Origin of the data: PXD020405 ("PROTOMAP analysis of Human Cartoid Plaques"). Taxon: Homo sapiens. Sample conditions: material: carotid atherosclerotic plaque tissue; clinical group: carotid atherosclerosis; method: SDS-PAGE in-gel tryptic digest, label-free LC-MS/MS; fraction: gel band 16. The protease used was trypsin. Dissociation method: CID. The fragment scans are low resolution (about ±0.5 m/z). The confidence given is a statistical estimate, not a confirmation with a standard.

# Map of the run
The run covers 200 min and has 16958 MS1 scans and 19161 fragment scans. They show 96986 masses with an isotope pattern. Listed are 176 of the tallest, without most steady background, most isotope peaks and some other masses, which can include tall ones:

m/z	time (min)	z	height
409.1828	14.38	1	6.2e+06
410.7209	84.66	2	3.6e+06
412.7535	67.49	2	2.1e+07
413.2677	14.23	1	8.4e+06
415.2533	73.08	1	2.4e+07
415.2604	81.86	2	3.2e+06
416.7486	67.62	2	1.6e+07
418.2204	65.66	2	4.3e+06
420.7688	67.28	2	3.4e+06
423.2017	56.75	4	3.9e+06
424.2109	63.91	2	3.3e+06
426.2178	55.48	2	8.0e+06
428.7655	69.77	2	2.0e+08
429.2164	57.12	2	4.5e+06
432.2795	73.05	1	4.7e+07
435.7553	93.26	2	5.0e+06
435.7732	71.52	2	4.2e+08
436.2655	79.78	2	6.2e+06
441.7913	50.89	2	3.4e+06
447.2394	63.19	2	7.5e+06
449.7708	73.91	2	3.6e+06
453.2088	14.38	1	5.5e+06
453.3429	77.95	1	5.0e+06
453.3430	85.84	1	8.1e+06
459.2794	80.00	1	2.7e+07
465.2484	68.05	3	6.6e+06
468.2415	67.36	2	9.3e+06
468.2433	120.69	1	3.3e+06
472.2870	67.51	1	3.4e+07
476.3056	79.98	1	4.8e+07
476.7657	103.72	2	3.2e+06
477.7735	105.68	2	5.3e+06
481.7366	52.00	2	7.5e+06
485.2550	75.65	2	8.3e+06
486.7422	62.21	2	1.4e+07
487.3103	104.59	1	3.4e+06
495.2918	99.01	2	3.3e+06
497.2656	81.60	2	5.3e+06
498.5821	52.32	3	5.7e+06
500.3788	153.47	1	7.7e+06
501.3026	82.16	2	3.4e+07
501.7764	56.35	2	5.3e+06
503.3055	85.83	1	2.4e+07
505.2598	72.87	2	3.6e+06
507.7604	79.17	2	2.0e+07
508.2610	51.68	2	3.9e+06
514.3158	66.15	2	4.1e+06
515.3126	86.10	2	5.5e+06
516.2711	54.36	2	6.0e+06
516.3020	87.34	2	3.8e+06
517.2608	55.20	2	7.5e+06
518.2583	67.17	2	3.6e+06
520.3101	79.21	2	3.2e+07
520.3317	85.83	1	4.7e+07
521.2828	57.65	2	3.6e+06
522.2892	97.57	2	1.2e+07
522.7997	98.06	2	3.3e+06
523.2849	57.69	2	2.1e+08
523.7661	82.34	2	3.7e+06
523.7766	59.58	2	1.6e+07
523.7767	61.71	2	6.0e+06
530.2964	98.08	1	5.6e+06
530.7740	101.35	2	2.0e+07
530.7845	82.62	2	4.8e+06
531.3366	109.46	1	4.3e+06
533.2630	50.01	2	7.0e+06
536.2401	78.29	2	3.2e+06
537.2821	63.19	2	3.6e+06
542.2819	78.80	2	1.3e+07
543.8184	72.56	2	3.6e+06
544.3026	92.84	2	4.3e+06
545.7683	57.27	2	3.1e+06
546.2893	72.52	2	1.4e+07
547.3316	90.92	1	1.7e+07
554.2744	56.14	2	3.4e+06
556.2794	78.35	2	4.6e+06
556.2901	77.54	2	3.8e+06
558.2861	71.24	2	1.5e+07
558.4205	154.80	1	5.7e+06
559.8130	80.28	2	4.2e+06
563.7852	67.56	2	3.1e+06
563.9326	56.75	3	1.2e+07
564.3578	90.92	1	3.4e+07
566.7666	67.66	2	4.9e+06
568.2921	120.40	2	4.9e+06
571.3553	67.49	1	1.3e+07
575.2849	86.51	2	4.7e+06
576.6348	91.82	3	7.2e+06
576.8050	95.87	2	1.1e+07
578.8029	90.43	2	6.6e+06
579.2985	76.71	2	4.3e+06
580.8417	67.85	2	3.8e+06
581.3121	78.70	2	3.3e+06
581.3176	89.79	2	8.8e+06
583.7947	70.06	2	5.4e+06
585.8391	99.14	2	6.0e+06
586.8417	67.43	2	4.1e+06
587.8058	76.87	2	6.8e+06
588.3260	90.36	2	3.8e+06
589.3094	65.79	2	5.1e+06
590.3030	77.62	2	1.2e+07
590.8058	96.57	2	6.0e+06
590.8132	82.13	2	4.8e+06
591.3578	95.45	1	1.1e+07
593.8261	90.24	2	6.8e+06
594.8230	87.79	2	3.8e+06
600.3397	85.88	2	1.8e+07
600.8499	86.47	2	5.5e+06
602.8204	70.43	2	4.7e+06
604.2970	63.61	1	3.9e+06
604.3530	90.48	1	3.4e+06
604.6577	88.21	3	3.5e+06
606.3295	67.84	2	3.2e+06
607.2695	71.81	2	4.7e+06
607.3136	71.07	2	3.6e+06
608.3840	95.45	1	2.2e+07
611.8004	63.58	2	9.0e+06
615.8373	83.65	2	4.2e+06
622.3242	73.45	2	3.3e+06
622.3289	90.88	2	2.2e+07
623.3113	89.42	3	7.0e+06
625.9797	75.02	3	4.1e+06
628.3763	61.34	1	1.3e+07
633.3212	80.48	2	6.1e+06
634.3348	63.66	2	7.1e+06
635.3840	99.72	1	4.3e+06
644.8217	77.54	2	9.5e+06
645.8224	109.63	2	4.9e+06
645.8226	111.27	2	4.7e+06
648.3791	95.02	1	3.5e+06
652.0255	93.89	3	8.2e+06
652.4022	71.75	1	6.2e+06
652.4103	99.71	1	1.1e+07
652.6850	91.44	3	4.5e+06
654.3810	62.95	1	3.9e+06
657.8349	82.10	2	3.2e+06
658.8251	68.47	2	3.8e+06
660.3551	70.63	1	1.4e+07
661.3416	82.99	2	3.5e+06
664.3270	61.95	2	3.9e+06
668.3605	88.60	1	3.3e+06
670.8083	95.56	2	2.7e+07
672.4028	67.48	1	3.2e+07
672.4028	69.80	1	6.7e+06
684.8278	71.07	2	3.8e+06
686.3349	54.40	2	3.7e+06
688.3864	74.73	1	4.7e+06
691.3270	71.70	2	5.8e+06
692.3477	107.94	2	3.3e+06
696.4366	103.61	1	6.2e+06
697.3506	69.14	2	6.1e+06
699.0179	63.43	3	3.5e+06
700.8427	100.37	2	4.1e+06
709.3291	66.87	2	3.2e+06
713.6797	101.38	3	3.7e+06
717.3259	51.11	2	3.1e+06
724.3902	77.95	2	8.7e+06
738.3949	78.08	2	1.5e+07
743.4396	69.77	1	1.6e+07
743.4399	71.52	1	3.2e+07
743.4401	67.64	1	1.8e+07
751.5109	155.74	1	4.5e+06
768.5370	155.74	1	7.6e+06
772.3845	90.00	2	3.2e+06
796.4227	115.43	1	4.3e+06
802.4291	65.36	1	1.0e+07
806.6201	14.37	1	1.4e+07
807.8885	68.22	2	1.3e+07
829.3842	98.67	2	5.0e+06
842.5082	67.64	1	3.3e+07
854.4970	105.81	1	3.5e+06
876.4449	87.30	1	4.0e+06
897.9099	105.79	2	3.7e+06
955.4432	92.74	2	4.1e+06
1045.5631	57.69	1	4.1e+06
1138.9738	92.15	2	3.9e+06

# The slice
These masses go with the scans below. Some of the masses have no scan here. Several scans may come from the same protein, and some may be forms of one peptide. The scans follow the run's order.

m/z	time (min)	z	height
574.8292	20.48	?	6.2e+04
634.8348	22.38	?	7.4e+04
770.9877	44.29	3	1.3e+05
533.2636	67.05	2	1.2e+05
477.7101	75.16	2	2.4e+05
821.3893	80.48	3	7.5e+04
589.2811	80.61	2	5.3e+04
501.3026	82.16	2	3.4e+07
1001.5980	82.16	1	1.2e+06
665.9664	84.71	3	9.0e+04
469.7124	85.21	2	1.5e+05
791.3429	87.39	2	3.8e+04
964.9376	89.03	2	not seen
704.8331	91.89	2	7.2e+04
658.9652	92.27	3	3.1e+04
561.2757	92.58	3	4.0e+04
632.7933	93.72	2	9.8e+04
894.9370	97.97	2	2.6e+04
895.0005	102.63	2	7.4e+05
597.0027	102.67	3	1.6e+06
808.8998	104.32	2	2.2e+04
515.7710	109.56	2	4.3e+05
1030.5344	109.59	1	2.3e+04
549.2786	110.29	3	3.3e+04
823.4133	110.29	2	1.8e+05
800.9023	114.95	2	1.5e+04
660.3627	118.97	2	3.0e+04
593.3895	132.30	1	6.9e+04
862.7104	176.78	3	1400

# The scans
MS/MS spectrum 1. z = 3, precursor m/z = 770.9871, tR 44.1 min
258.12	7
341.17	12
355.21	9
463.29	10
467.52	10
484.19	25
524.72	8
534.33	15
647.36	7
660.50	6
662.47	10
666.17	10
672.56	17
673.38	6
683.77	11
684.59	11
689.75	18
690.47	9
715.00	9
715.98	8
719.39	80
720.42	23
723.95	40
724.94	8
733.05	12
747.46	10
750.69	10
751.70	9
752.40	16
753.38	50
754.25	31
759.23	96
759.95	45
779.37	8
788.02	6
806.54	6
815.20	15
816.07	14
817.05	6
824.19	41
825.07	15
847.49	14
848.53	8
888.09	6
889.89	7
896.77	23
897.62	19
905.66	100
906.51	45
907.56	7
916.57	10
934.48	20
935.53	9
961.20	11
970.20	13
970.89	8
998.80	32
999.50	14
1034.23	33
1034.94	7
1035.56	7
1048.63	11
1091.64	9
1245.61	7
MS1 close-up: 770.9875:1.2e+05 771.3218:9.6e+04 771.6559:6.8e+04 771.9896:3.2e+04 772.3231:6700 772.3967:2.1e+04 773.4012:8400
Peak annotations: 463.29 [y5+] | 534.33 [y6+] | 662.47 [y7+] | 719.39 [y8+] | 847.49 [y9+] | 934.48 [y10+] | 1048.63 [y11+] | 524.72 [y11++] | 672.56 [y14++] | 759.23 [y15++] | 824.19 [y16++] | 905.66 [y17++] | 970.20 [y18++] | 998.80 [y19++] | 666.17 [y19+++] | 1034.23 [y20++] | 1091.64 [y21++] | 733.05 [b13++] | 355.21 [b4-H2O+] | 484.19 [b5-H2O+] | 1245.61 [b11-H2O+] | 723.95 [b13-H2O++] | 788.02 [b14-H2O++] | 689.75 [b12++ or y20+++] | 720.42 [y8+ 13C] | 848.53 [y9+ 13C] | 935.53 [y10+ 13C]
Top candidate: EDAGEYEC[Propionamide]HASNSQGQASASAK [65%]

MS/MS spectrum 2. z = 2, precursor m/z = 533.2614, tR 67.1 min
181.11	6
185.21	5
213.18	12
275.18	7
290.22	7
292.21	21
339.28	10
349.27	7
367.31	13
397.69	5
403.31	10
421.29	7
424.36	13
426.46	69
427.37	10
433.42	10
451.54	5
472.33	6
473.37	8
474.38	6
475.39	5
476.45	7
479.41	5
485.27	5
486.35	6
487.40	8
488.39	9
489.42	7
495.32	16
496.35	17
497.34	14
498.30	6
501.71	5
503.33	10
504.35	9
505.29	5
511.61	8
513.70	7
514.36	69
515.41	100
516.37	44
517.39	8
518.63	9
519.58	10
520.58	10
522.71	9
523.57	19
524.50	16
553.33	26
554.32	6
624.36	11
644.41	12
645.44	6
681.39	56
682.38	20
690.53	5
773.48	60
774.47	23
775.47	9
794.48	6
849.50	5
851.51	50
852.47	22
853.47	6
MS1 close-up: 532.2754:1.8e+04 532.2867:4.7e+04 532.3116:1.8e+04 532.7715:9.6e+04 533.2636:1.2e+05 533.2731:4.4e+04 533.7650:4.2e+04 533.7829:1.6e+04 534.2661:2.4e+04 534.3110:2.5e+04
Peak annotations: 349.27 [y3+] | 496.35 [y4+] | 553.33 [y5+] | 624.36 [y6+] | 681.39 [y7+] | 794.48 [y8+] | 433.42 [y9++] | 367.31 [b4-H2O+] | 495.32 [b6-H2O+] | 424.36 [b5-H2O+ or y9-H2O++] | 554.32 [y5+ 13C] | 682.38 [y7+ 13C]
Top candidate: EAALGAGFSDK [90%]

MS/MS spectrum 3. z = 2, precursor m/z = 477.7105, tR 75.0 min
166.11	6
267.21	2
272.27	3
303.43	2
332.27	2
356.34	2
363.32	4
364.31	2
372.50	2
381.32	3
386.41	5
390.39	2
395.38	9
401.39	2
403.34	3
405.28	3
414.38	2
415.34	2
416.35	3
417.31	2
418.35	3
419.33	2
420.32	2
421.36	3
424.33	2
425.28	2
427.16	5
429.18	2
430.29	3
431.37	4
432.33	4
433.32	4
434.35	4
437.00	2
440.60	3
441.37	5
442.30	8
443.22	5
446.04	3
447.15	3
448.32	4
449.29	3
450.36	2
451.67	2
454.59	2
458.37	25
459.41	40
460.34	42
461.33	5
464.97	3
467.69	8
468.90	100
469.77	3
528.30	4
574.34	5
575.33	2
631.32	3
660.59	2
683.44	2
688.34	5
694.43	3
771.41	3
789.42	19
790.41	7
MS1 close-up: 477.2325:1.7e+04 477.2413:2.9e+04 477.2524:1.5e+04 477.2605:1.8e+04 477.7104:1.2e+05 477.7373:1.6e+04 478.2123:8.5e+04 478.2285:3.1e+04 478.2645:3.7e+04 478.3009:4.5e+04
Peak annotations: 166.11 [y1+] | 381.32 [y4+] | 528.30 [y5+] | 427.16 [b4+] | 574.34 [b5+] | 631.32 [b6+] | 688.34 [b7+] | 789.42 [b8+] | 771.41 [b8-H2O+] | 395.38 [b8++ or y8-H2O++] | 468.90 [prec-H2O++] | 575.33 [b5+ 13C] | 790.41 [b8+ 13C]
Top candidate: M[Oxidation]HAAFGGTF [98%]

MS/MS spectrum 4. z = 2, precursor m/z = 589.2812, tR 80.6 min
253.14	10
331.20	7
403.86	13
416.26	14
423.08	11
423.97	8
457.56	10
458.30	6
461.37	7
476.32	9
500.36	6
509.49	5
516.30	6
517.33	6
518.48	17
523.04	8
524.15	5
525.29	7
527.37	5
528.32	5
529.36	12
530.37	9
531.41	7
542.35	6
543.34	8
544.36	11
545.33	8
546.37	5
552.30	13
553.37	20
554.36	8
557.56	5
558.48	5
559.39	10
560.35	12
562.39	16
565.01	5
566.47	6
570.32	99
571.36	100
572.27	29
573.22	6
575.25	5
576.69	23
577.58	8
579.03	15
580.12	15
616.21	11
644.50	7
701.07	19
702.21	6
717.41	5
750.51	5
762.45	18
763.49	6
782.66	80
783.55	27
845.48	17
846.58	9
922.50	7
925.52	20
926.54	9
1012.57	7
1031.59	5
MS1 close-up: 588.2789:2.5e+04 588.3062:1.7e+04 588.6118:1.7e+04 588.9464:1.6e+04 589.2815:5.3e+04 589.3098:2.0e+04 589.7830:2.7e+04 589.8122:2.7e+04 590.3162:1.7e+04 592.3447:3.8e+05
Peak annotations: 253.14 [y2+] | 416.26 [y3+] | 529.36 [y4+] | 616.21 [y5+] | 717.41 [y6+] | 461.37 [b4+] | 562.39 [b5+] | 762.45 [b7+] | 925.52 [b8+] | 1012.57 [b9+] | 1031.59 [y9-H2O+] | 544.36 [b5-H2O+] | 763.49 [b7+ 13C] | 926.54 [b8+ 13C]
Top candidate: KNFATSLYSM[Oxidation] [85%]

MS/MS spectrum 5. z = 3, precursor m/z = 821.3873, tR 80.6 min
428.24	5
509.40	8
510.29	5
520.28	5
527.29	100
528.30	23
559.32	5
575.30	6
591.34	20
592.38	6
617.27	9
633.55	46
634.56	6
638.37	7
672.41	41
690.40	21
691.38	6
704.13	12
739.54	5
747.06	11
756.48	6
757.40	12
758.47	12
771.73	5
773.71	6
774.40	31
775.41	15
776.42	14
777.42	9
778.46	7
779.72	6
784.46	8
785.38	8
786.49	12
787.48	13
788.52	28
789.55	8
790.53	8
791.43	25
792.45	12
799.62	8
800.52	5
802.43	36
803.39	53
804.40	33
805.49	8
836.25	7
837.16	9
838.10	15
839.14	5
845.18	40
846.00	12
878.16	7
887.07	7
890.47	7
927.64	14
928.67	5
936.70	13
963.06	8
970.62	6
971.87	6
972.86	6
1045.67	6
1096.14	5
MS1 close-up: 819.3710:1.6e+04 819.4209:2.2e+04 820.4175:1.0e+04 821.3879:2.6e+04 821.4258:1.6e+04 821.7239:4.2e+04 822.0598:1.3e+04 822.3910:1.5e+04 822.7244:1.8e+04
Peak annotations: 520.28 [y4+] | 591.34 [y5+] | 690.40 [y6+] | 791.43 [y7+] | 890.47 [y8+] | 838.10 [y15++] | 788.52 [b6+] | 887.07 [b15++] | 936.70 [b16++] | 1045.67 [b18++] | 1096.14 [b19++] | 672.41 [y6-H2O+] | 774.40 [y7-NH3+] | 927.64 [b16-H2O++] | 963.06 [b17-H2O++] | 592.38 [y5+ 13C] | 691.38 [y6+ 13C] | 775.41 [y7-NH3+ 13C] | 792.45 [y7+ 13C]
Top candidate: RQEC[Propionamide]SIPVC[Carbamidomethyl]GQDQVTVAM[Oxidation]TPR [65%]

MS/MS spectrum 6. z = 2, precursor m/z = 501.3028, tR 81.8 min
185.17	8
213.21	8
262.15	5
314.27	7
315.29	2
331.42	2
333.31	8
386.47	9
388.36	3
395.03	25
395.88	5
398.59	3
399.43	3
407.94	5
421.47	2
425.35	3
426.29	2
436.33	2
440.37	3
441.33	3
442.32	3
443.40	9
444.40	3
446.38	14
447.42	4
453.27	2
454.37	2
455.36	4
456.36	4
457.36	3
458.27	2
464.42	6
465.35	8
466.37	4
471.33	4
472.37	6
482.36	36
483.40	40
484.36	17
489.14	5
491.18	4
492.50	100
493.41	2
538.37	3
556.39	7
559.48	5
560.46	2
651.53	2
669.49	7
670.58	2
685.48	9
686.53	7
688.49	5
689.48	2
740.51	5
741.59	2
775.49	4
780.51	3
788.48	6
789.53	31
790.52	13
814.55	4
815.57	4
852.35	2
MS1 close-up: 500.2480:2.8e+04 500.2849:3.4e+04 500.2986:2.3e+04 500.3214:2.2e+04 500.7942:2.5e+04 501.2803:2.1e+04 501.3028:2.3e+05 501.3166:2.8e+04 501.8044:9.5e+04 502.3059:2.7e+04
Peak annotations: 262.15 [y2+] | 333.31 [y3+] | 446.38 [y4+] | 559.48 [y5+] | 688.49 [y6+] | 789.53 [y7+] | 213.21 [b2+] | 314.27 [b3+] | 443.40 [b4+] | 556.39 [b5+] | 669.49 [b6+] | 740.51 [b7+] | 386.47 [y7-H2O++] | 425.35 [b4-H2O+] | 538.37 [b5-H2O+] | 651.53 [b6-H2O+] | 185.17 [a2+] | 492.50 [prec-H2O++] | 444.40 [b4+ 13C] | 447.42 [y4+ 13C] | 560.46 [y5+ 13C] | 689.48 [y6+ 13C] | 741.59 [b7+ 13C] | 790.52 [y7+ 13C]
Top candidate: VLTEIIASR [99%]

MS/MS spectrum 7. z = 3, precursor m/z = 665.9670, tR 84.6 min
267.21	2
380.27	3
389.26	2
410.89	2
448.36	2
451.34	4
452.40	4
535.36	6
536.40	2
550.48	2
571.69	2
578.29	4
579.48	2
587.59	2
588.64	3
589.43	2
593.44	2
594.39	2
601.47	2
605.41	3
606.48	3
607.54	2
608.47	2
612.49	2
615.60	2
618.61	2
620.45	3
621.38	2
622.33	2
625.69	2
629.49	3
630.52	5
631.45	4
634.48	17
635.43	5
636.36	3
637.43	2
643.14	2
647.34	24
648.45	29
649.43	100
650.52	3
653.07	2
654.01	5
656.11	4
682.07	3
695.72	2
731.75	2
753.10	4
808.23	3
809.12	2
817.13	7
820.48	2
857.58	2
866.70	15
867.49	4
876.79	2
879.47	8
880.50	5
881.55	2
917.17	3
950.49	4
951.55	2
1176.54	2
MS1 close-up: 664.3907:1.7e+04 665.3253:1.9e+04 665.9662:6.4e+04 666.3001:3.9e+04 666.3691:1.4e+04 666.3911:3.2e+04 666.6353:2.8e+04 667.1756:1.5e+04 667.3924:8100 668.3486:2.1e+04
Peak annotations: 535.36 [y4+] | 634.48 [y5+] | 820.48 [y6+] | 753.10 [y12++] | 817.13 [y13++] | 866.70 [y14++] | 917.17 [y15++] | 536.40 [y4+ 13C] | 635.43 [y5+ 13C]
Top candidate: YTVQDESHSEWVSC[Carbamidomethyl]VR[Methyl] [85%]

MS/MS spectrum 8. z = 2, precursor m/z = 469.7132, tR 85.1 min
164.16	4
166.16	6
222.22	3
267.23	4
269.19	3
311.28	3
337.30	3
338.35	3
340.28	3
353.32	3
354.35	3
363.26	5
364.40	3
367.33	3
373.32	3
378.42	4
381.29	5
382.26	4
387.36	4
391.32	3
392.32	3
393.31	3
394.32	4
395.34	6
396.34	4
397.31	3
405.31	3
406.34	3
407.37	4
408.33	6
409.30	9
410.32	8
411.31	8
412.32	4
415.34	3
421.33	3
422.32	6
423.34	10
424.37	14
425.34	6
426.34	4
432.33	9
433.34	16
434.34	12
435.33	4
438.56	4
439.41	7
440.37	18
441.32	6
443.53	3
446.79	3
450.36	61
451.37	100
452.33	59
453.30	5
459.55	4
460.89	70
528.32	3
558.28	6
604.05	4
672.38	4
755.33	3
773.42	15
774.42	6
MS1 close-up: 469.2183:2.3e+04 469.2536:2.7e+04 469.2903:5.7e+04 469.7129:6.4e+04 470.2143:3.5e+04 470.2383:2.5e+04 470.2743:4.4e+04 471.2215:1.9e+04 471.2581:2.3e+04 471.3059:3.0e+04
Compared with scan 3, the neutral mass is about 15.99 Da lighter. Shared peaks include that scan's y1+, y4+ and y5+. Shifted by that mass: scan 3's b4+ to 411.31, b5+ to 558.28, b7+ to 672.38, b8+ to 773.42.
Peak annotations: 166.16 [y1+] | 267.23 [y2+] | 381.29 [y4+] | 528.32 [y5+] | 269.19 [b2+] | 340.28 [b3+] | 411.31 [b4+] | 558.28 [b5+] | 672.38 [b7+] | 773.42 [b8+] | 363.26 [y4-H2O+] | 393.31 [b4-H2O+] | 755.33 [b8-H2O+] | 460.89 [prec-H2O++] | 774.42 [b8+ 13C]
Top candidate: MHAAFGGTF [99%]

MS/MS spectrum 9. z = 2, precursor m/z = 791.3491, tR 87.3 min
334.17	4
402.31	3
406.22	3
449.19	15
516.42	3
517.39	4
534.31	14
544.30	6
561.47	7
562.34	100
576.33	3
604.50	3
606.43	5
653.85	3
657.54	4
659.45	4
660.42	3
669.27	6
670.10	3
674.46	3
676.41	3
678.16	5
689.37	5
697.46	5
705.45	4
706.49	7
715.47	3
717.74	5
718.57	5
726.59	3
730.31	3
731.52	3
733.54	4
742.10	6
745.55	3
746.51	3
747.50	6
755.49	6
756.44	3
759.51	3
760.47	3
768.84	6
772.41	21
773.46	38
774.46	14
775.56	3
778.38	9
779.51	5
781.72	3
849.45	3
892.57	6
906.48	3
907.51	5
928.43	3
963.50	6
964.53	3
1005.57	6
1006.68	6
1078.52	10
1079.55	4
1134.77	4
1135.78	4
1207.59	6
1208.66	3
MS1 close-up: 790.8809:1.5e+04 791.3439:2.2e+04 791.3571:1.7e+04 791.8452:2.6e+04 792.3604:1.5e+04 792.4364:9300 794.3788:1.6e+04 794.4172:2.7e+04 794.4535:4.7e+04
Peak annotations: no assignments
Top candidate: no confident match

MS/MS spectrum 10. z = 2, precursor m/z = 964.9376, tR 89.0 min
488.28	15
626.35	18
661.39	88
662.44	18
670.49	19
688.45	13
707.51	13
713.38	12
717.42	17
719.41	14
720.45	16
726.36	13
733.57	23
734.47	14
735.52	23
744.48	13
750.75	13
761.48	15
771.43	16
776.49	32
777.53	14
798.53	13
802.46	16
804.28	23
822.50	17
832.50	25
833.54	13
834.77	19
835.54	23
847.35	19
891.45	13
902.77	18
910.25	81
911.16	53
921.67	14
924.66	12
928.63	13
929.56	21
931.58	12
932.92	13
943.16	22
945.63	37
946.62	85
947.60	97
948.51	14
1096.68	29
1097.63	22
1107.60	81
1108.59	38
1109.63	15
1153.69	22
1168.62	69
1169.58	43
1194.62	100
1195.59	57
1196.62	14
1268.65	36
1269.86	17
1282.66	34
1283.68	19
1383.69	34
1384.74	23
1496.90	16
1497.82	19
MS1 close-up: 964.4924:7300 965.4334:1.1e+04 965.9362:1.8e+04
Peak annotations: 661.39 [y5+] | 776.49 [y6+] | 847.35 [y7+] | 1107.60 [y9+] | 1194.62 [y10+] | 735.52 [b7+] | 822.50 [b8+] | 1153.69 [b11+] | 1268.65 [b12+] | 717.42 [b7-H2O+] | 707.51 [a7+] | 662.44 [y5+ 13C] | 777.53 [y6+ 13C] | 1108.59 [y9+ 13C] | 1195.59 [y10+ 13C]
Top candidate: FLC[Carbamidomethyl]TGGVSPYADPNTC[Carbamidomethyl]R[Methyl] [35%]

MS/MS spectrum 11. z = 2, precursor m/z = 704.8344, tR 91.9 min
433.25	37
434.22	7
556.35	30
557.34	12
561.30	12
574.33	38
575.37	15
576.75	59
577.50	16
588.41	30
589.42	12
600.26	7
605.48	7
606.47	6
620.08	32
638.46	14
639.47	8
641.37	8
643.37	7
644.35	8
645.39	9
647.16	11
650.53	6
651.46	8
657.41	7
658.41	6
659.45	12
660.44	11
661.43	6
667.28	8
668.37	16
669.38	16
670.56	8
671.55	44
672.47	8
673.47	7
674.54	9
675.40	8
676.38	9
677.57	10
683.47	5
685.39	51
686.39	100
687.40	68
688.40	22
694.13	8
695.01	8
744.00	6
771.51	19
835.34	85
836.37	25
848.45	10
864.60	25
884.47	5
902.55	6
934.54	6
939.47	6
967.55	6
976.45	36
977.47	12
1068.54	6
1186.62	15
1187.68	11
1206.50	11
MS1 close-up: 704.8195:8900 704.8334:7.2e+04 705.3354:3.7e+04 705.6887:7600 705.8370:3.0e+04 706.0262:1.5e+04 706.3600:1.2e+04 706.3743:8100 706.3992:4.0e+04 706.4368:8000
Peak annotations: 433.25 [y4+] | 561.30 [y5+] | 835.34 [y7+] | 934.54 [y8+] | 574.33 [b5+] | 688.40 [b6+] | 848.45 [b7+] | 976.45 [b8+] | 1186.62 [b10+] | 556.35 [b5-H2O+] | 434.22 [y4+ 13C] | 557.34 [b5-H2O+ 13C] | 575.37 [b5+ 13C] | 836.37 [y7+ 13C] | 977.47 [b8+ 13C] | 1187.68 [b10+ 13C]
Top candidate: IYPTVNC[Carbamidomethyl]QPLGM[Oxidation] [98%]

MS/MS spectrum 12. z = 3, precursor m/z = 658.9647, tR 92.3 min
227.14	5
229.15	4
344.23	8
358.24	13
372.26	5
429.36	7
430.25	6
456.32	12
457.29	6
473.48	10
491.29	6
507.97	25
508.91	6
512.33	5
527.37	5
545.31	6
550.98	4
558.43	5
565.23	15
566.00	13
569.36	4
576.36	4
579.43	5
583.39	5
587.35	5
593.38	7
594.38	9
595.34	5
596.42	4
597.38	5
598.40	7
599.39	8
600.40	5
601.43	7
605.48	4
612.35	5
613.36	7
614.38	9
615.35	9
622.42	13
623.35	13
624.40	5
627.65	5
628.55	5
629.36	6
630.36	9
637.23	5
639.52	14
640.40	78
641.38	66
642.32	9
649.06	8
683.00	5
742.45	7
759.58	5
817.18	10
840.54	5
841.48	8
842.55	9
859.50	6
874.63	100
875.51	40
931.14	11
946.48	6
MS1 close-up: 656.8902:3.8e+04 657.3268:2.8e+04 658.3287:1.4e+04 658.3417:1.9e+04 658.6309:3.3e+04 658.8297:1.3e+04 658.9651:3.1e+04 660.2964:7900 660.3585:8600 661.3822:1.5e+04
Peak annotations: 615.35 [b5+] | 358.24 [a3+]
Top candidate: QTRNDEQSGDGSRHSGSR with an M+1 precursor [35%]

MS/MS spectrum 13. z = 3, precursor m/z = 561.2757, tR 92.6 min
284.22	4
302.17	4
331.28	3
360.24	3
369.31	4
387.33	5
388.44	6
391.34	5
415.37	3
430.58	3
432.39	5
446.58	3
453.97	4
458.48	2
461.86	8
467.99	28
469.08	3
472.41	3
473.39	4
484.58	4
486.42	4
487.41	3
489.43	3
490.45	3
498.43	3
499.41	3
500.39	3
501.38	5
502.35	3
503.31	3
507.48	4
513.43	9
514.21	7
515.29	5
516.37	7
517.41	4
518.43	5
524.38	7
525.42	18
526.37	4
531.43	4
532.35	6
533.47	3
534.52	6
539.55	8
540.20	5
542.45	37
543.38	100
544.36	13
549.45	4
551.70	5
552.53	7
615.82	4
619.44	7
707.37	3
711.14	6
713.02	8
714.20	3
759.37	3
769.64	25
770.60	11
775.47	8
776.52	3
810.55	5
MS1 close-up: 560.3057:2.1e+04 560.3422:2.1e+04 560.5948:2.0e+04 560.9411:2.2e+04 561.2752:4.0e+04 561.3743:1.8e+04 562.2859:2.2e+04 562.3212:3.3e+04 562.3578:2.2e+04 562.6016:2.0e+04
Peak annotations: 360.24 [b3+] | 775.47 [b7+] | 776.52 [b7+ 13C]
Top candidate: [Acetyl]-M[Oxidation]AVQESAAQLSM[Oxidation]TLK [55%]

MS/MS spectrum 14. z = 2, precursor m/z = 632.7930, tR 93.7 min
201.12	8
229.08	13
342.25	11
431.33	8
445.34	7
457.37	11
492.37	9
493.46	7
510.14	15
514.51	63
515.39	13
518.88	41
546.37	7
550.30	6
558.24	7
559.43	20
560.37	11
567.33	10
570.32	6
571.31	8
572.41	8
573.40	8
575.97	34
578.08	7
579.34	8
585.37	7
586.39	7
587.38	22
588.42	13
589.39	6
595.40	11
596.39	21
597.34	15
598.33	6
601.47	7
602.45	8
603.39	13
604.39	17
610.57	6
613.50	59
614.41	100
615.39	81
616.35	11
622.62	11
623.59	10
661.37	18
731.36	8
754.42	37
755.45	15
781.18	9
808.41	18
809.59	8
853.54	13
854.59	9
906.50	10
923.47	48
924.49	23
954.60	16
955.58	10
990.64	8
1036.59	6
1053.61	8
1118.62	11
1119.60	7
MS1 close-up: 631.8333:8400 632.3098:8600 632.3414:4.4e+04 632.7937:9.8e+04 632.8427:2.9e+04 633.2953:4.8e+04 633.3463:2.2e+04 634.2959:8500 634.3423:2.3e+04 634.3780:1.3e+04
Peak annotations: 431.33 [y3+] | 546.37 [y4+] | 661.37 [y5+] | 808.41 [y6+] | 923.47 [y7+] | 1036.59 [y8+] | 518.88 [y8++] | 229.08 [b2+] | 342.25 [b3+] | 457.37 [b4+] | 604.39 [b5+] | 990.64 [b8+] | 1118.62 [b9+] | 201.12 [a2+] | 809.59 [y6+ 13C] | 924.49 [y7+ 13C] | 1119.60 [b9+ 13C]
Top candidate: DLIDFDDRQQ [99%]

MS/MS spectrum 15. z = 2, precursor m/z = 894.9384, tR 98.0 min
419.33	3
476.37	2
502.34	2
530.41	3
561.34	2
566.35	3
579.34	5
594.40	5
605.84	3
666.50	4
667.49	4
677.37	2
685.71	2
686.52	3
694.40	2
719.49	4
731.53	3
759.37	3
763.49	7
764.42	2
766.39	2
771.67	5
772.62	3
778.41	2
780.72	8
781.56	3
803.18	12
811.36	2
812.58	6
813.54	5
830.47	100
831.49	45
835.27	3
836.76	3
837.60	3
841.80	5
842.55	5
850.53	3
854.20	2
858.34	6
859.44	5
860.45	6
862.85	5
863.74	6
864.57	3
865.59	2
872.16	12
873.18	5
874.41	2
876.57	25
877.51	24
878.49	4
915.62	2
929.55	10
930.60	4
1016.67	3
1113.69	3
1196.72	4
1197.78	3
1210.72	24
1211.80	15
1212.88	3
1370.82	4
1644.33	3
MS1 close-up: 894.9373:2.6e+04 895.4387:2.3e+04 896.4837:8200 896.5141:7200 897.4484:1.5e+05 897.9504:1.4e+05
Peak annotations: 502.34 [y4+] | 719.49 [y6+] | 929.55 [y8+] | 1016.67 [y9+] | 1113.69 [y10+] | 1210.72 [y11+] | 605.84 [y11++] | 1370.82 [y12+] | 759.37 [y13++] | 803.18 [y14++] | 419.33 [b4+] | 579.34 [b5+] | 860.45 [b8+] | 561.34 [b5-H2O+] | 842.55 [b8-H2O+] | 930.60 [y8+ 13C] | 1211.80 [y11+ 13C]
Top candidate: ALSM[Oxidation]C[Carbamidomethyl]PPSPLGC[Carbamidomethyl]E[Methyl]LVK [85%]

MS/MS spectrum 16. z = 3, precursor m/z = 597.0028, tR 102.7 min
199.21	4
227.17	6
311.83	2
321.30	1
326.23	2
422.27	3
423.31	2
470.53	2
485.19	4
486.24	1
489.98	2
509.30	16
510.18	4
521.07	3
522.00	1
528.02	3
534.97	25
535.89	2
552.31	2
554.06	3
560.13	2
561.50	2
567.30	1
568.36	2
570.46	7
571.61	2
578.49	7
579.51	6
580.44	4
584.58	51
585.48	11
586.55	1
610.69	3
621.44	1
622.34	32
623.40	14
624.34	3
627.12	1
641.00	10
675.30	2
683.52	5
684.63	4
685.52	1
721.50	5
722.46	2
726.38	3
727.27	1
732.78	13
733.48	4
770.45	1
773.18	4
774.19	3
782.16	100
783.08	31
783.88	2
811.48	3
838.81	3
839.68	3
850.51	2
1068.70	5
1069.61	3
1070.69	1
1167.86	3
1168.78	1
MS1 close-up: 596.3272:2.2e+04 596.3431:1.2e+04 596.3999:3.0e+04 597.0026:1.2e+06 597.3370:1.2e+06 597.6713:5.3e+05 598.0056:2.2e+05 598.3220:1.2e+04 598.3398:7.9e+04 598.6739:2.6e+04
Peak annotations: 422.27 [y4+] | 509.30 [y5+] | 622.34 [y6+] | 721.50 [y7+] | 850.51 [y8+] | 554.06 [y10++] | 732.78 [y13++] | 782.16 [y14++] | 227.17 [b2+] | 326.23 [b3+] | 570.46 [b5+] | 683.52 [b6+] | 811.48 [b7+] | 470.53 [b8++] | 1068.70 [b9+] | 534.97 [b9++] | 1167.86 [b10+] | 584.58 [b10++] | 641.00 [b11++] | 199.21 [a2+] | 510.18 [y5+ 13C] | 571.61 [b5+ 13C] | 623.40 [y6+ 13C] | 722.46 [y7+ 13C] | 1069.61 [b9+ 13C] | 1168.78 [b10+ 13C]
Top candidate: IIVDELKQEVISTSSK [99%]

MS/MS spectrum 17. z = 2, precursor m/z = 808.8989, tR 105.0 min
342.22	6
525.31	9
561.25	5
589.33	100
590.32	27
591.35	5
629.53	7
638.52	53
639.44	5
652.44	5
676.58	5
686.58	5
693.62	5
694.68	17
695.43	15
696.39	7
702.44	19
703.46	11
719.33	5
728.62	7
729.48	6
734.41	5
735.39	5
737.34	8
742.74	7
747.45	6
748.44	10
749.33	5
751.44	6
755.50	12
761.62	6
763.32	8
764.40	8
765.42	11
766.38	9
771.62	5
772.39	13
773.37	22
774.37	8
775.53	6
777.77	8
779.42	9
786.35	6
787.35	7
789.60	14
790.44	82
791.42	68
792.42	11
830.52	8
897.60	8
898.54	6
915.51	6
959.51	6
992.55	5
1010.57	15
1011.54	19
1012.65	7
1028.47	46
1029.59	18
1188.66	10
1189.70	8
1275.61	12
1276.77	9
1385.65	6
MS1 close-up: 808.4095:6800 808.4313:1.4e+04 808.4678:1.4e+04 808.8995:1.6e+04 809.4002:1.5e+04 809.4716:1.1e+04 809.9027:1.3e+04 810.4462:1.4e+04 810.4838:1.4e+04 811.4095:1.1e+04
Peak annotations: 589.33 [y5+] | 702.44 [y6+] | 830.52 [y7+] | 959.51 [y8+] | 1188.66 [y10+] | 1275.61 [y11+] | 638.52 [y11++] | 751.44 [y13++] | 342.22 [b3+] | 787.35 [b7+] | 915.51 [b8+] | 1028.47 [b9+] | 1385.65 [b12+] | 525.31 [b5-H2O+] | 1010.57 [b9-H2O+] | 1011.54 [b9-NH3+] | 590.32 [y5+ 13C] | 703.46 [y6+ 13C] | 1012.65 [b9-NH3+ 13C] | 1029.59 [b9+ 13C] | 1189.70 [y10+ 13C] | 1276.77 [y11+ 13C]
Top candidate: DLISNN[Deamidated]EQLPM[Oxidation]LGR [70%] / DLISN[Deamidated]NEQLPM[Oxidation]LGR [25%]
Too few site-determining ions to place the modification firmly.

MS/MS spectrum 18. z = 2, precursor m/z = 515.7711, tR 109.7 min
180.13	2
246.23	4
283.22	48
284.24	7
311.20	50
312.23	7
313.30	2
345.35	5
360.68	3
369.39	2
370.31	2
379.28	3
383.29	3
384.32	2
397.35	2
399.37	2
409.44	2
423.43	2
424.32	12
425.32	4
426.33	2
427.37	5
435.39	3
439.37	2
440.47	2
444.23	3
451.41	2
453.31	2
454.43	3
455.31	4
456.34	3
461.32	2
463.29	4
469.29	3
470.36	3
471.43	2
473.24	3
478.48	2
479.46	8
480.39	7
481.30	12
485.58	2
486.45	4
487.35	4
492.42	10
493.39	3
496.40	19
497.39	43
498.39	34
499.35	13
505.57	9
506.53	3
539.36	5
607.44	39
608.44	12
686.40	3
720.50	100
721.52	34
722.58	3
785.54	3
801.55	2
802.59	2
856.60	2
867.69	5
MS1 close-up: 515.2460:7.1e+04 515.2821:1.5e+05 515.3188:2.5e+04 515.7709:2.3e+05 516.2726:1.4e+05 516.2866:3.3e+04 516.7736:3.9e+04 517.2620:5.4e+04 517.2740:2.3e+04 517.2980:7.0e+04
Peak annotations: 246.23 [y2+] | 345.35 [y3+] | 492.42 [y4+] | 607.44 [y5+] | 720.50 [y6+] | 867.69 [y7+] | 311.20 [b2+] | 424.32 [b3+] | 539.36 [b4+] | 686.40 [b5+] | 785.54 [b6+] | 856.60 [b7+] | 283.22 [a2+] | 425.32 [b3+ 13C] | 493.39 [y4+ 13C] | 608.44 [y5+ 13C] | 721.52 [y6+ 13C]
Top candidate: YFIDFVAR [99%]

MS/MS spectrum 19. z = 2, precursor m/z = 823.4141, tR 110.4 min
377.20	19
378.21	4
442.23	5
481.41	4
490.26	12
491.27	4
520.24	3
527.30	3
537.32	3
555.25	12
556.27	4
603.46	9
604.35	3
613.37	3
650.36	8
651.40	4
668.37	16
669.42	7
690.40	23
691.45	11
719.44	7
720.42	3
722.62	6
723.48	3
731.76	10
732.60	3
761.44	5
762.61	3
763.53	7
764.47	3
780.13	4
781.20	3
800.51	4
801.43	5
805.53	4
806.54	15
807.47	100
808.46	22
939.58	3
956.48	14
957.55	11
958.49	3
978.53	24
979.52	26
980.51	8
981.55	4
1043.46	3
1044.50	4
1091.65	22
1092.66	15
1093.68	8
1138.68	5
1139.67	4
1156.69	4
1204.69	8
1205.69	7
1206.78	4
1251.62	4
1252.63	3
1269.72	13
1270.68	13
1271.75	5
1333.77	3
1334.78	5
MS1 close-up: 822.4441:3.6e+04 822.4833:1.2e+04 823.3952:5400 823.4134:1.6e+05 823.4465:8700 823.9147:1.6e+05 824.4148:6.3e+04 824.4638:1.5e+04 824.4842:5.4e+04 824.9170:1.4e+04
Peak annotations: 377.20 [y3+] | 490.26 [y4+] | 603.46 [y5+] | 690.40 [y6+] | 761.44 [y7+] | 978.53 [y9+] | 1091.65 [y10+] | 1204.69 [y11+] | 1333.77 [y12+] | 731.76 [y13++] | 442.23 [b4+] | 555.25 [b5+] | 668.37 [b6+] | 956.48 [b9+] | 1043.46 [b10+] | 1156.69 [b11+] | 1269.72 [b12+] | 801.43 [y8-NH3+] | 537.32 [b5-H2O+] | 650.36 [b6-H2O+] | 1138.68 [b11-H2O+] | 1251.62 [b12-H2O+] | 527.30 [a5+] | 378.21 [y3+ 13C] | 491.27 [y4+ 13C] | 556.27 [b5+ 13C] | 604.35 [y5+ 13C] | 669.42 [b6+ 13C] | 691.45 [y6+ 13C] | 762.61 [y7+ 13C] | 1092.66 [y10+ 13C] | 1205.69 [y11+ 13C] | 1270.68 [b12+ 13C]
Top candidate: SPQELLC[Carbamidomethyl]GASLISDR [99%]

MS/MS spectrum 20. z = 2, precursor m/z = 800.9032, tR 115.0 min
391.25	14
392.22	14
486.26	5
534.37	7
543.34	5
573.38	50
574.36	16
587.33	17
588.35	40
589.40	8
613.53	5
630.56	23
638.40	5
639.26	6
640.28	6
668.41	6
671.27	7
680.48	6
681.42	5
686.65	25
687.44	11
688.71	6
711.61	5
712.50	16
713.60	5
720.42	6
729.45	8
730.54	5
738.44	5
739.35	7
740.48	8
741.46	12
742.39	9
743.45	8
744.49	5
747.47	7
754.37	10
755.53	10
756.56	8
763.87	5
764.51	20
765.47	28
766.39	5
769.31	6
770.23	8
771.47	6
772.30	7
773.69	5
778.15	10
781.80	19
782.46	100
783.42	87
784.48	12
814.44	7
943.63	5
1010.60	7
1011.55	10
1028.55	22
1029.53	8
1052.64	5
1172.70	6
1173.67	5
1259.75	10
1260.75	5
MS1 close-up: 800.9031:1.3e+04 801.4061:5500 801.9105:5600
Peak annotations: 573.38 [y5+] | 686.65 [y6+] | 814.44 [y7+] | 943.63 [y8+] | 1172.70 [y10+] | 1259.75 [y11+] | 543.34 [b5+] | 1028.55 [b9+] | 668.41 [y6-H2O+] | 769.31 [b7-H2O+] | 1010.60 [b9-H2O+] | 1011.55 [b9-NH3+] | 630.56 [y11++ or a6+] | 574.36 [y5+ 13C] | 1029.53 [b9+ 13C] | 1173.67 [y10+ 13C] | 1260.75 [y11+ 13C]
Top candidate: DLISNN[Deamidated]EQLPMLGR [65%] / DLISN[Deamidated]NEQLPMLGR [35%]
Too few site-determining ions to place the modification firmly.

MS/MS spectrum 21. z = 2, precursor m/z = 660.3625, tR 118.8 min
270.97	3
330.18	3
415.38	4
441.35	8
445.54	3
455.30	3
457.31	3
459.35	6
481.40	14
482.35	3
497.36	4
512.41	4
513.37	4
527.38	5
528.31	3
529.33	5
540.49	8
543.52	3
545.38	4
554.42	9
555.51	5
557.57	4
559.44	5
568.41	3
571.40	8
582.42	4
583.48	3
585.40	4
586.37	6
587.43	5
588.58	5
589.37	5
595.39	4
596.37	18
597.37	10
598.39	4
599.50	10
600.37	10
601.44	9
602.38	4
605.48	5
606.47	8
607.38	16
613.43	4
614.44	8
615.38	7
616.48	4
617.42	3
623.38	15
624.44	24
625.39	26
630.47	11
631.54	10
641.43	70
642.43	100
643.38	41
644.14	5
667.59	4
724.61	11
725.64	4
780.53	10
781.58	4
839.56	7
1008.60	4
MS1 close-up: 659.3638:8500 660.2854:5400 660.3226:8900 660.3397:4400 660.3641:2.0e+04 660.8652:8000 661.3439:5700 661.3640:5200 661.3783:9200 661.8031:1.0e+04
Peak annotations: 481.40 [y4+] | 596.37 [y5+] | 780.53 [y7+] | 1008.60 [y9+] | 554.42 [y10++] | 441.35 [b4+] | 540.49 [b5+] | 724.61 [b7+] | 839.56 [b8+] | 512.41 [a5+] | 482.35 [y4+ 13C] | 597.37 [y5+ 13C] | 725.64 [b7+ 13C] | 781.58 [y7+ 13C]
Top candidate: VLVEVLADPLDH [70%]

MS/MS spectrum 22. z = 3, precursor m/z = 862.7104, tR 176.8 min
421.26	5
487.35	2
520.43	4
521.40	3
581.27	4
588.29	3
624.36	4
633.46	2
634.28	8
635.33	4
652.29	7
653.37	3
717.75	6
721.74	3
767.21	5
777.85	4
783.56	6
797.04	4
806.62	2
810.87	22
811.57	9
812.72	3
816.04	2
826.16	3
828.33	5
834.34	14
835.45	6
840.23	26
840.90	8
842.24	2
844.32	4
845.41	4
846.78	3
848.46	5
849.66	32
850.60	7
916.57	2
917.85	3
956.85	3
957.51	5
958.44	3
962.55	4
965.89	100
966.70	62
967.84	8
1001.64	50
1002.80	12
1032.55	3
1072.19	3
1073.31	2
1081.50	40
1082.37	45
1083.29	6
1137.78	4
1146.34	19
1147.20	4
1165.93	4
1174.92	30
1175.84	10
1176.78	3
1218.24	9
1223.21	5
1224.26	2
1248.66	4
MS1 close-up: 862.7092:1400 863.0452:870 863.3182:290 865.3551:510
Peak annotations: no assignments
Top candidate: no reliable match

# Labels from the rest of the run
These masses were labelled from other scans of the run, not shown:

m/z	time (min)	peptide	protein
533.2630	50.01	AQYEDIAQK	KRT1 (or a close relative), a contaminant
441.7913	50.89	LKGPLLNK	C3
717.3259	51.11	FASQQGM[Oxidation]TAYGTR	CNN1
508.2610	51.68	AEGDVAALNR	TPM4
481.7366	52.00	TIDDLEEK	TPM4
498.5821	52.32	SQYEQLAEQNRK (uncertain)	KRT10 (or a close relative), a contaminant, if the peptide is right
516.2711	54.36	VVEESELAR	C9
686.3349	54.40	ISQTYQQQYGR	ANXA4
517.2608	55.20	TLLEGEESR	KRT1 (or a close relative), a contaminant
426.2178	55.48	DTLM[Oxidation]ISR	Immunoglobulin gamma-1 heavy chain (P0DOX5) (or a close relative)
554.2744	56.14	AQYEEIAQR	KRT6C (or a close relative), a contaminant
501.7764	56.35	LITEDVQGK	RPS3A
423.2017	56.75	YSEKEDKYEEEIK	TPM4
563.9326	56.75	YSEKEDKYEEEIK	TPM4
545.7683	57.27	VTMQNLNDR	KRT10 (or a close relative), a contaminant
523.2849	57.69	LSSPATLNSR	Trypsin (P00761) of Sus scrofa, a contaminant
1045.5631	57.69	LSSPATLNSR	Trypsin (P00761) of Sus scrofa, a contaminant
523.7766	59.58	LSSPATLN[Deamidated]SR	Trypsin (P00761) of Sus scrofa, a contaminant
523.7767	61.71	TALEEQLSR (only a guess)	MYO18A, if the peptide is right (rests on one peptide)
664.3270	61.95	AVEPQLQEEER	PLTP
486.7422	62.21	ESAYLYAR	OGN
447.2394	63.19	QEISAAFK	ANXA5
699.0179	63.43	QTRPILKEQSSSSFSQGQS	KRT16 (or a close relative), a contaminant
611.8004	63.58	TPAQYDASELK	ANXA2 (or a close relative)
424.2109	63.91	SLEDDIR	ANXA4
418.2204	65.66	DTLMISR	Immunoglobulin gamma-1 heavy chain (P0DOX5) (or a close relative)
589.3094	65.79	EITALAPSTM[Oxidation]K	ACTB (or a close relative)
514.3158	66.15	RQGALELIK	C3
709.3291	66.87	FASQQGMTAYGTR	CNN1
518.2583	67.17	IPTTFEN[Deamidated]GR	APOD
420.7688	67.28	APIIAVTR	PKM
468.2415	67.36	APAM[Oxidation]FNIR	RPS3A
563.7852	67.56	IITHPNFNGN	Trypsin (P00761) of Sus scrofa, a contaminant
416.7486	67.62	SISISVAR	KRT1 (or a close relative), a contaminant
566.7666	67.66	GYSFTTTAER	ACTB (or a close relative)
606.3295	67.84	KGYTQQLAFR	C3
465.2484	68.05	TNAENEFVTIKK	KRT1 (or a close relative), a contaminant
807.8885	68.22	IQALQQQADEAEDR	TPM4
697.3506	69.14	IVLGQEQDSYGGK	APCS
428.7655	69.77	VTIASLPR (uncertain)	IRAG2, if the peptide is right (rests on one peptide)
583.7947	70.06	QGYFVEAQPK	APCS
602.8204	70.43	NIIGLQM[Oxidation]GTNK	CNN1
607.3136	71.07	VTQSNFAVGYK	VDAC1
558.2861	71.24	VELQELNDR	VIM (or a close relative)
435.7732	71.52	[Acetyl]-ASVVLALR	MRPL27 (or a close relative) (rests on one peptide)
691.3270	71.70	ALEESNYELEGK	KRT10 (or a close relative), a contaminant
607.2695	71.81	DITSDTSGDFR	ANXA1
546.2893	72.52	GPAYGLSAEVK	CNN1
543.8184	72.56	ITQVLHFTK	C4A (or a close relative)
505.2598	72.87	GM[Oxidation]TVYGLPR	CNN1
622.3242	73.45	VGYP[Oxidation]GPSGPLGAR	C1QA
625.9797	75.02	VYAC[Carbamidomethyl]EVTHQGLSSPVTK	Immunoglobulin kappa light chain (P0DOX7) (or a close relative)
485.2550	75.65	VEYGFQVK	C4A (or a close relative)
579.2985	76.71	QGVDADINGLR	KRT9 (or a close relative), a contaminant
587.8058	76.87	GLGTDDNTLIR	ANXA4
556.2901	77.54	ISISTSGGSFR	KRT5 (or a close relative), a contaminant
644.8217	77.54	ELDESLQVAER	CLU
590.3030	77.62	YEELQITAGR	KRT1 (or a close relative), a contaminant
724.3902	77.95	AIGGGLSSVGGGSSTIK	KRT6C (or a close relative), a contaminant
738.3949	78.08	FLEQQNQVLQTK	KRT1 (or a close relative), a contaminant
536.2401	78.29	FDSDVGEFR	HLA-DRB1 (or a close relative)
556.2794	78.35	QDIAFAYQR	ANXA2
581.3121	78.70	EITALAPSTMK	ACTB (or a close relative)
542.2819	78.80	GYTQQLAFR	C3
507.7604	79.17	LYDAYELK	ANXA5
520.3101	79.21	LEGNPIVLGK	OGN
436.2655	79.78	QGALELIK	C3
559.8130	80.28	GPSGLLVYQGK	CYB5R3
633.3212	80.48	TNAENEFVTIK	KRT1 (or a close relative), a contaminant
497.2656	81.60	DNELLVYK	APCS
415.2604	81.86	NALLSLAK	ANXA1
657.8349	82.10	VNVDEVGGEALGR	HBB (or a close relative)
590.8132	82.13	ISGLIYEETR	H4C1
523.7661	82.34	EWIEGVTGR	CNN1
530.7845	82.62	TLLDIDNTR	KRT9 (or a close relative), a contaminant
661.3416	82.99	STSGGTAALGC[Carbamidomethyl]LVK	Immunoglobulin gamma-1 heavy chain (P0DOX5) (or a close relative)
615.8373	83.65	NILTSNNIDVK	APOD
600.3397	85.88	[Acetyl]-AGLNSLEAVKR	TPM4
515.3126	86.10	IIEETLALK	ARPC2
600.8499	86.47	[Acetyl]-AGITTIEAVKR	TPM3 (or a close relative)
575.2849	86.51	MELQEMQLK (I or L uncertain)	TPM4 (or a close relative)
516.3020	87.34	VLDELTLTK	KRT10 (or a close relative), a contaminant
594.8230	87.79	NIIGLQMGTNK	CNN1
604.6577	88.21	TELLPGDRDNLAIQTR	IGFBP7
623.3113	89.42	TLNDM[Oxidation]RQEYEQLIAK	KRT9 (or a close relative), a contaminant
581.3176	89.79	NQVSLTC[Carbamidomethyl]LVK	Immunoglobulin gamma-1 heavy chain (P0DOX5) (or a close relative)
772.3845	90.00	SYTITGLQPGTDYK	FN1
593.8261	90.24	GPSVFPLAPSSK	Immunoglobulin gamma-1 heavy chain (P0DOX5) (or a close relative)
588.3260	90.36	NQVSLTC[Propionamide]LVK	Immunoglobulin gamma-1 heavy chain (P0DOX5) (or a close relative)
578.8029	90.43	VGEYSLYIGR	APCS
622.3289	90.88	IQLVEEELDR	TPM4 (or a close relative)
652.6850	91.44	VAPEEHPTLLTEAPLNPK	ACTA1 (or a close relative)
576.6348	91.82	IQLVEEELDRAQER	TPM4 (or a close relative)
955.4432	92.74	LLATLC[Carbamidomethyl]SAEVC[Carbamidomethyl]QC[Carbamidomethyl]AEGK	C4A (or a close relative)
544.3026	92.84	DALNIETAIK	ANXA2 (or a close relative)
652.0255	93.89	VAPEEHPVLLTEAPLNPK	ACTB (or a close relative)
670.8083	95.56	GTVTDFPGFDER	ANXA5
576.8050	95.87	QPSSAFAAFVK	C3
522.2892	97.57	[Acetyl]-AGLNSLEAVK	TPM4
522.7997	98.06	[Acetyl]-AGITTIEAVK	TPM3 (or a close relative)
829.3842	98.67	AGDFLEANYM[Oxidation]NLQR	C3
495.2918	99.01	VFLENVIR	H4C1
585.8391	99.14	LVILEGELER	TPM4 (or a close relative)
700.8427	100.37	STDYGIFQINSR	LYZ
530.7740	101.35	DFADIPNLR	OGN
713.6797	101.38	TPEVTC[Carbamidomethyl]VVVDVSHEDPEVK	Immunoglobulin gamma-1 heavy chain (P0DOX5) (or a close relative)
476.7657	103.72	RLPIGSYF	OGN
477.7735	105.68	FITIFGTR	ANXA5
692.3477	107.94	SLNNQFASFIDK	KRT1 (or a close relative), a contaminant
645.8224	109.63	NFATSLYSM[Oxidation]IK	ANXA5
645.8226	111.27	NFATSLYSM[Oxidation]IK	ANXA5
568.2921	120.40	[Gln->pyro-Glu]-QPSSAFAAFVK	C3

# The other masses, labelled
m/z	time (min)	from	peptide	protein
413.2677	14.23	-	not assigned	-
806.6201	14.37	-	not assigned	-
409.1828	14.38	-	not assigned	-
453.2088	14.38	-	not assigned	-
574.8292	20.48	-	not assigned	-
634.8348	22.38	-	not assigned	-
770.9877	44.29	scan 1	EDAGEYEC[Propionamide]HASNSQGQASASAK (uncertain)	IGFBP7, if the peptide is right
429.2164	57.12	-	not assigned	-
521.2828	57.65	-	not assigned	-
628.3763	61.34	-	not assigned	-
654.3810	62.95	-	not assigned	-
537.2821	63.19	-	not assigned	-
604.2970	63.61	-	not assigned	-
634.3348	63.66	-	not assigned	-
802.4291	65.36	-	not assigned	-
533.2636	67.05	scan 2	EAALGAGFSDK	HADHB
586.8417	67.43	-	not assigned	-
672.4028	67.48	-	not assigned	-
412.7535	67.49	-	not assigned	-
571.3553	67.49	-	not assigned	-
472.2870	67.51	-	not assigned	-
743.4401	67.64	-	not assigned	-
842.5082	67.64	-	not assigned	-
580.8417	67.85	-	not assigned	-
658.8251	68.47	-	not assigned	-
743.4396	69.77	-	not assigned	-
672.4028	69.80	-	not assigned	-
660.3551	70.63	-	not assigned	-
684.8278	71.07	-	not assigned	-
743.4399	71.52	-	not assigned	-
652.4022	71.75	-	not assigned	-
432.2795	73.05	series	likely a PEG-type polymer or detergent, one of a series with steps of C2H4O	-
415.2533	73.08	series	likely a PEG-type polymer or detergent, one of a series with steps of C2H4O	-
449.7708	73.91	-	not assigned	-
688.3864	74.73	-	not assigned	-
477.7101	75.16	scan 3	M[Oxidation]HAAFGGTF	PLTP
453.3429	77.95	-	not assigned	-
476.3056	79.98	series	likely a PEG-type polymer or detergent, one of a series with steps of C2H4O	-
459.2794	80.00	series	likely a PEG-type polymer or detergent, one of a series with steps of C2H4O	-
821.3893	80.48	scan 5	RQEC[Propionamide]SIPVC[Carbamidomethyl]GQDQVTVAM[Oxidation]TPR (uncertain)	F2, if the peptide is right
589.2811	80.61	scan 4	KNFATSLYSM[Oxidation]	ANXA5
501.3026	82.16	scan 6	VLTEIIASR	ANXA5
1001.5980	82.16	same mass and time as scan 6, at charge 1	VLTEIIASR	ANXA5
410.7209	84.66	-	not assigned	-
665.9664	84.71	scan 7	YTVQDESHSEWVSC[Carbamidomethyl]VR[Methyl]	RACK1
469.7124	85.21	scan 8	MHAAFGGTF	PLTP
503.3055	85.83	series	likely a PEG-type polymer or detergent, one of a series with steps of C2H4O	-
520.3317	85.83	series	likely a PEG-type polymer or detergent, one of a series with steps of C2H4O	-
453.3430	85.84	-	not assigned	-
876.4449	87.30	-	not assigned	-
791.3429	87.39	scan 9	not assigned	-
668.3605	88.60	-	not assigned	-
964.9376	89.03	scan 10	FLC[Carbamidomethyl]TGGVSPYADPNTC[Carbamidomethyl]R[Methyl] (only a guess)	CFB, if the peptide is right
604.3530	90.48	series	likely a PEG-type polymer or detergent, one of a series with steps of C2H4O	-
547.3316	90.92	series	likely a PEG-type polymer or detergent, one of a series with steps of C2H4O	-
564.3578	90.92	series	likely a PEG-type polymer or detergent, one of a series with steps of C2H4O	-
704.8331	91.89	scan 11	IYPTVNC[Carbamidomethyl]QPLGM[Oxidation]	KNG1
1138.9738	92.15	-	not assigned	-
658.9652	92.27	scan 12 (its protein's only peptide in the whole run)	QTRNDEQSGDGSRHSGSR with an M+1 precursor (only a guess)	FLG, a contaminant, if the peptide is right (rests on one peptide)
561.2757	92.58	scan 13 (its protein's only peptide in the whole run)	[Acetyl]-M[Oxidation]AVQESAAQLSM[Oxidation]TLK (uncertain)	MAEA, if the peptide is right (rests on one peptide)
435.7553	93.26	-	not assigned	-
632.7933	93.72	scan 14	DLIDFDDRQQ	DSP
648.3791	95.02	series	likely a PEG-type polymer or detergent, one of a series with steps of C2H4O	-
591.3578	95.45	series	likely a PEG-type polymer or detergent, one of a series with steps of C2H4O	-
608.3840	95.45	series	likely a PEG-type polymer or detergent, one of a series with steps of C2H4O	-
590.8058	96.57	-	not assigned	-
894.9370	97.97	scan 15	ALSM[Oxidation]C[Carbamidomethyl]PPSPLGC[Carbamidomethyl]E[Methyl]LVK	IGFBP5
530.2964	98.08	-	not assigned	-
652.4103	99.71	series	likely a PEG-type polymer or detergent, one of a series with steps of C2H4O	-
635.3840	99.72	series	likely a PEG-type polymer or detergent, one of a series with steps of C2H4O	-
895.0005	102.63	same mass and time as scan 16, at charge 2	IIVDELKQEVISTSSK	RACK1
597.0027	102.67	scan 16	IIVDELKQEVISTSSK	RACK1
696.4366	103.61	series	likely a PEG-type polymer or detergent, one of a series with steps of C2H4O	-
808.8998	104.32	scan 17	DLISNN[Deamidated]EQLPM[Oxidation]LGR (site uncertain)	CD74
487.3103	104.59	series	likely a PEG-type polymer or detergent, one of a series with steps of C2H4O	-
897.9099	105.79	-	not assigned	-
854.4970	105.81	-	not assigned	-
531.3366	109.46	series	likely a PEG-type polymer or detergent, one of a series with steps of C2H4O	-
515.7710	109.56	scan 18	YFIDFVAR	KNG1
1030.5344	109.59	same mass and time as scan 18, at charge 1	YFIDFVAR	KNG1
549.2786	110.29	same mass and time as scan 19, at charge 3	SPQELLC[Carbamidomethyl]GASLISDR	F2
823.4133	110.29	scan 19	SPQELLC[Carbamidomethyl]GASLISDR	F2
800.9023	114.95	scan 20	DLISNN[Deamidated]EQLPMLGR (site uncertain)	CD74
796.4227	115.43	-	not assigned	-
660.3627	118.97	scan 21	VLVEVLADPLDH (uncertain)	TREM2, if the peptide is right
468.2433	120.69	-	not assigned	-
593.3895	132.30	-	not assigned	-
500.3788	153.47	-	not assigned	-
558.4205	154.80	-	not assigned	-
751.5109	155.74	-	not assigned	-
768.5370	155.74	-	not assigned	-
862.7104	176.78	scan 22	not assigned	-

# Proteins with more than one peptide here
- Scans 4 and 6: 2 peptides of Annexin A5 (ANXA5, P08758). These scans cover residues 109-117 and 290-299 of its 320 residues.
- Scans 7 and 16: 2 peptides of Small ribosomal subunit protein RACK1 (RACK1, P63244). These scans cover residues 140-155 and 265-280 of its 317 residues.
- Scans 11 and 18: 2 peptides of Kininogen-1 (KNG1, P01042). These scans cover residues 317-324 and 364-375 of its 644 residues.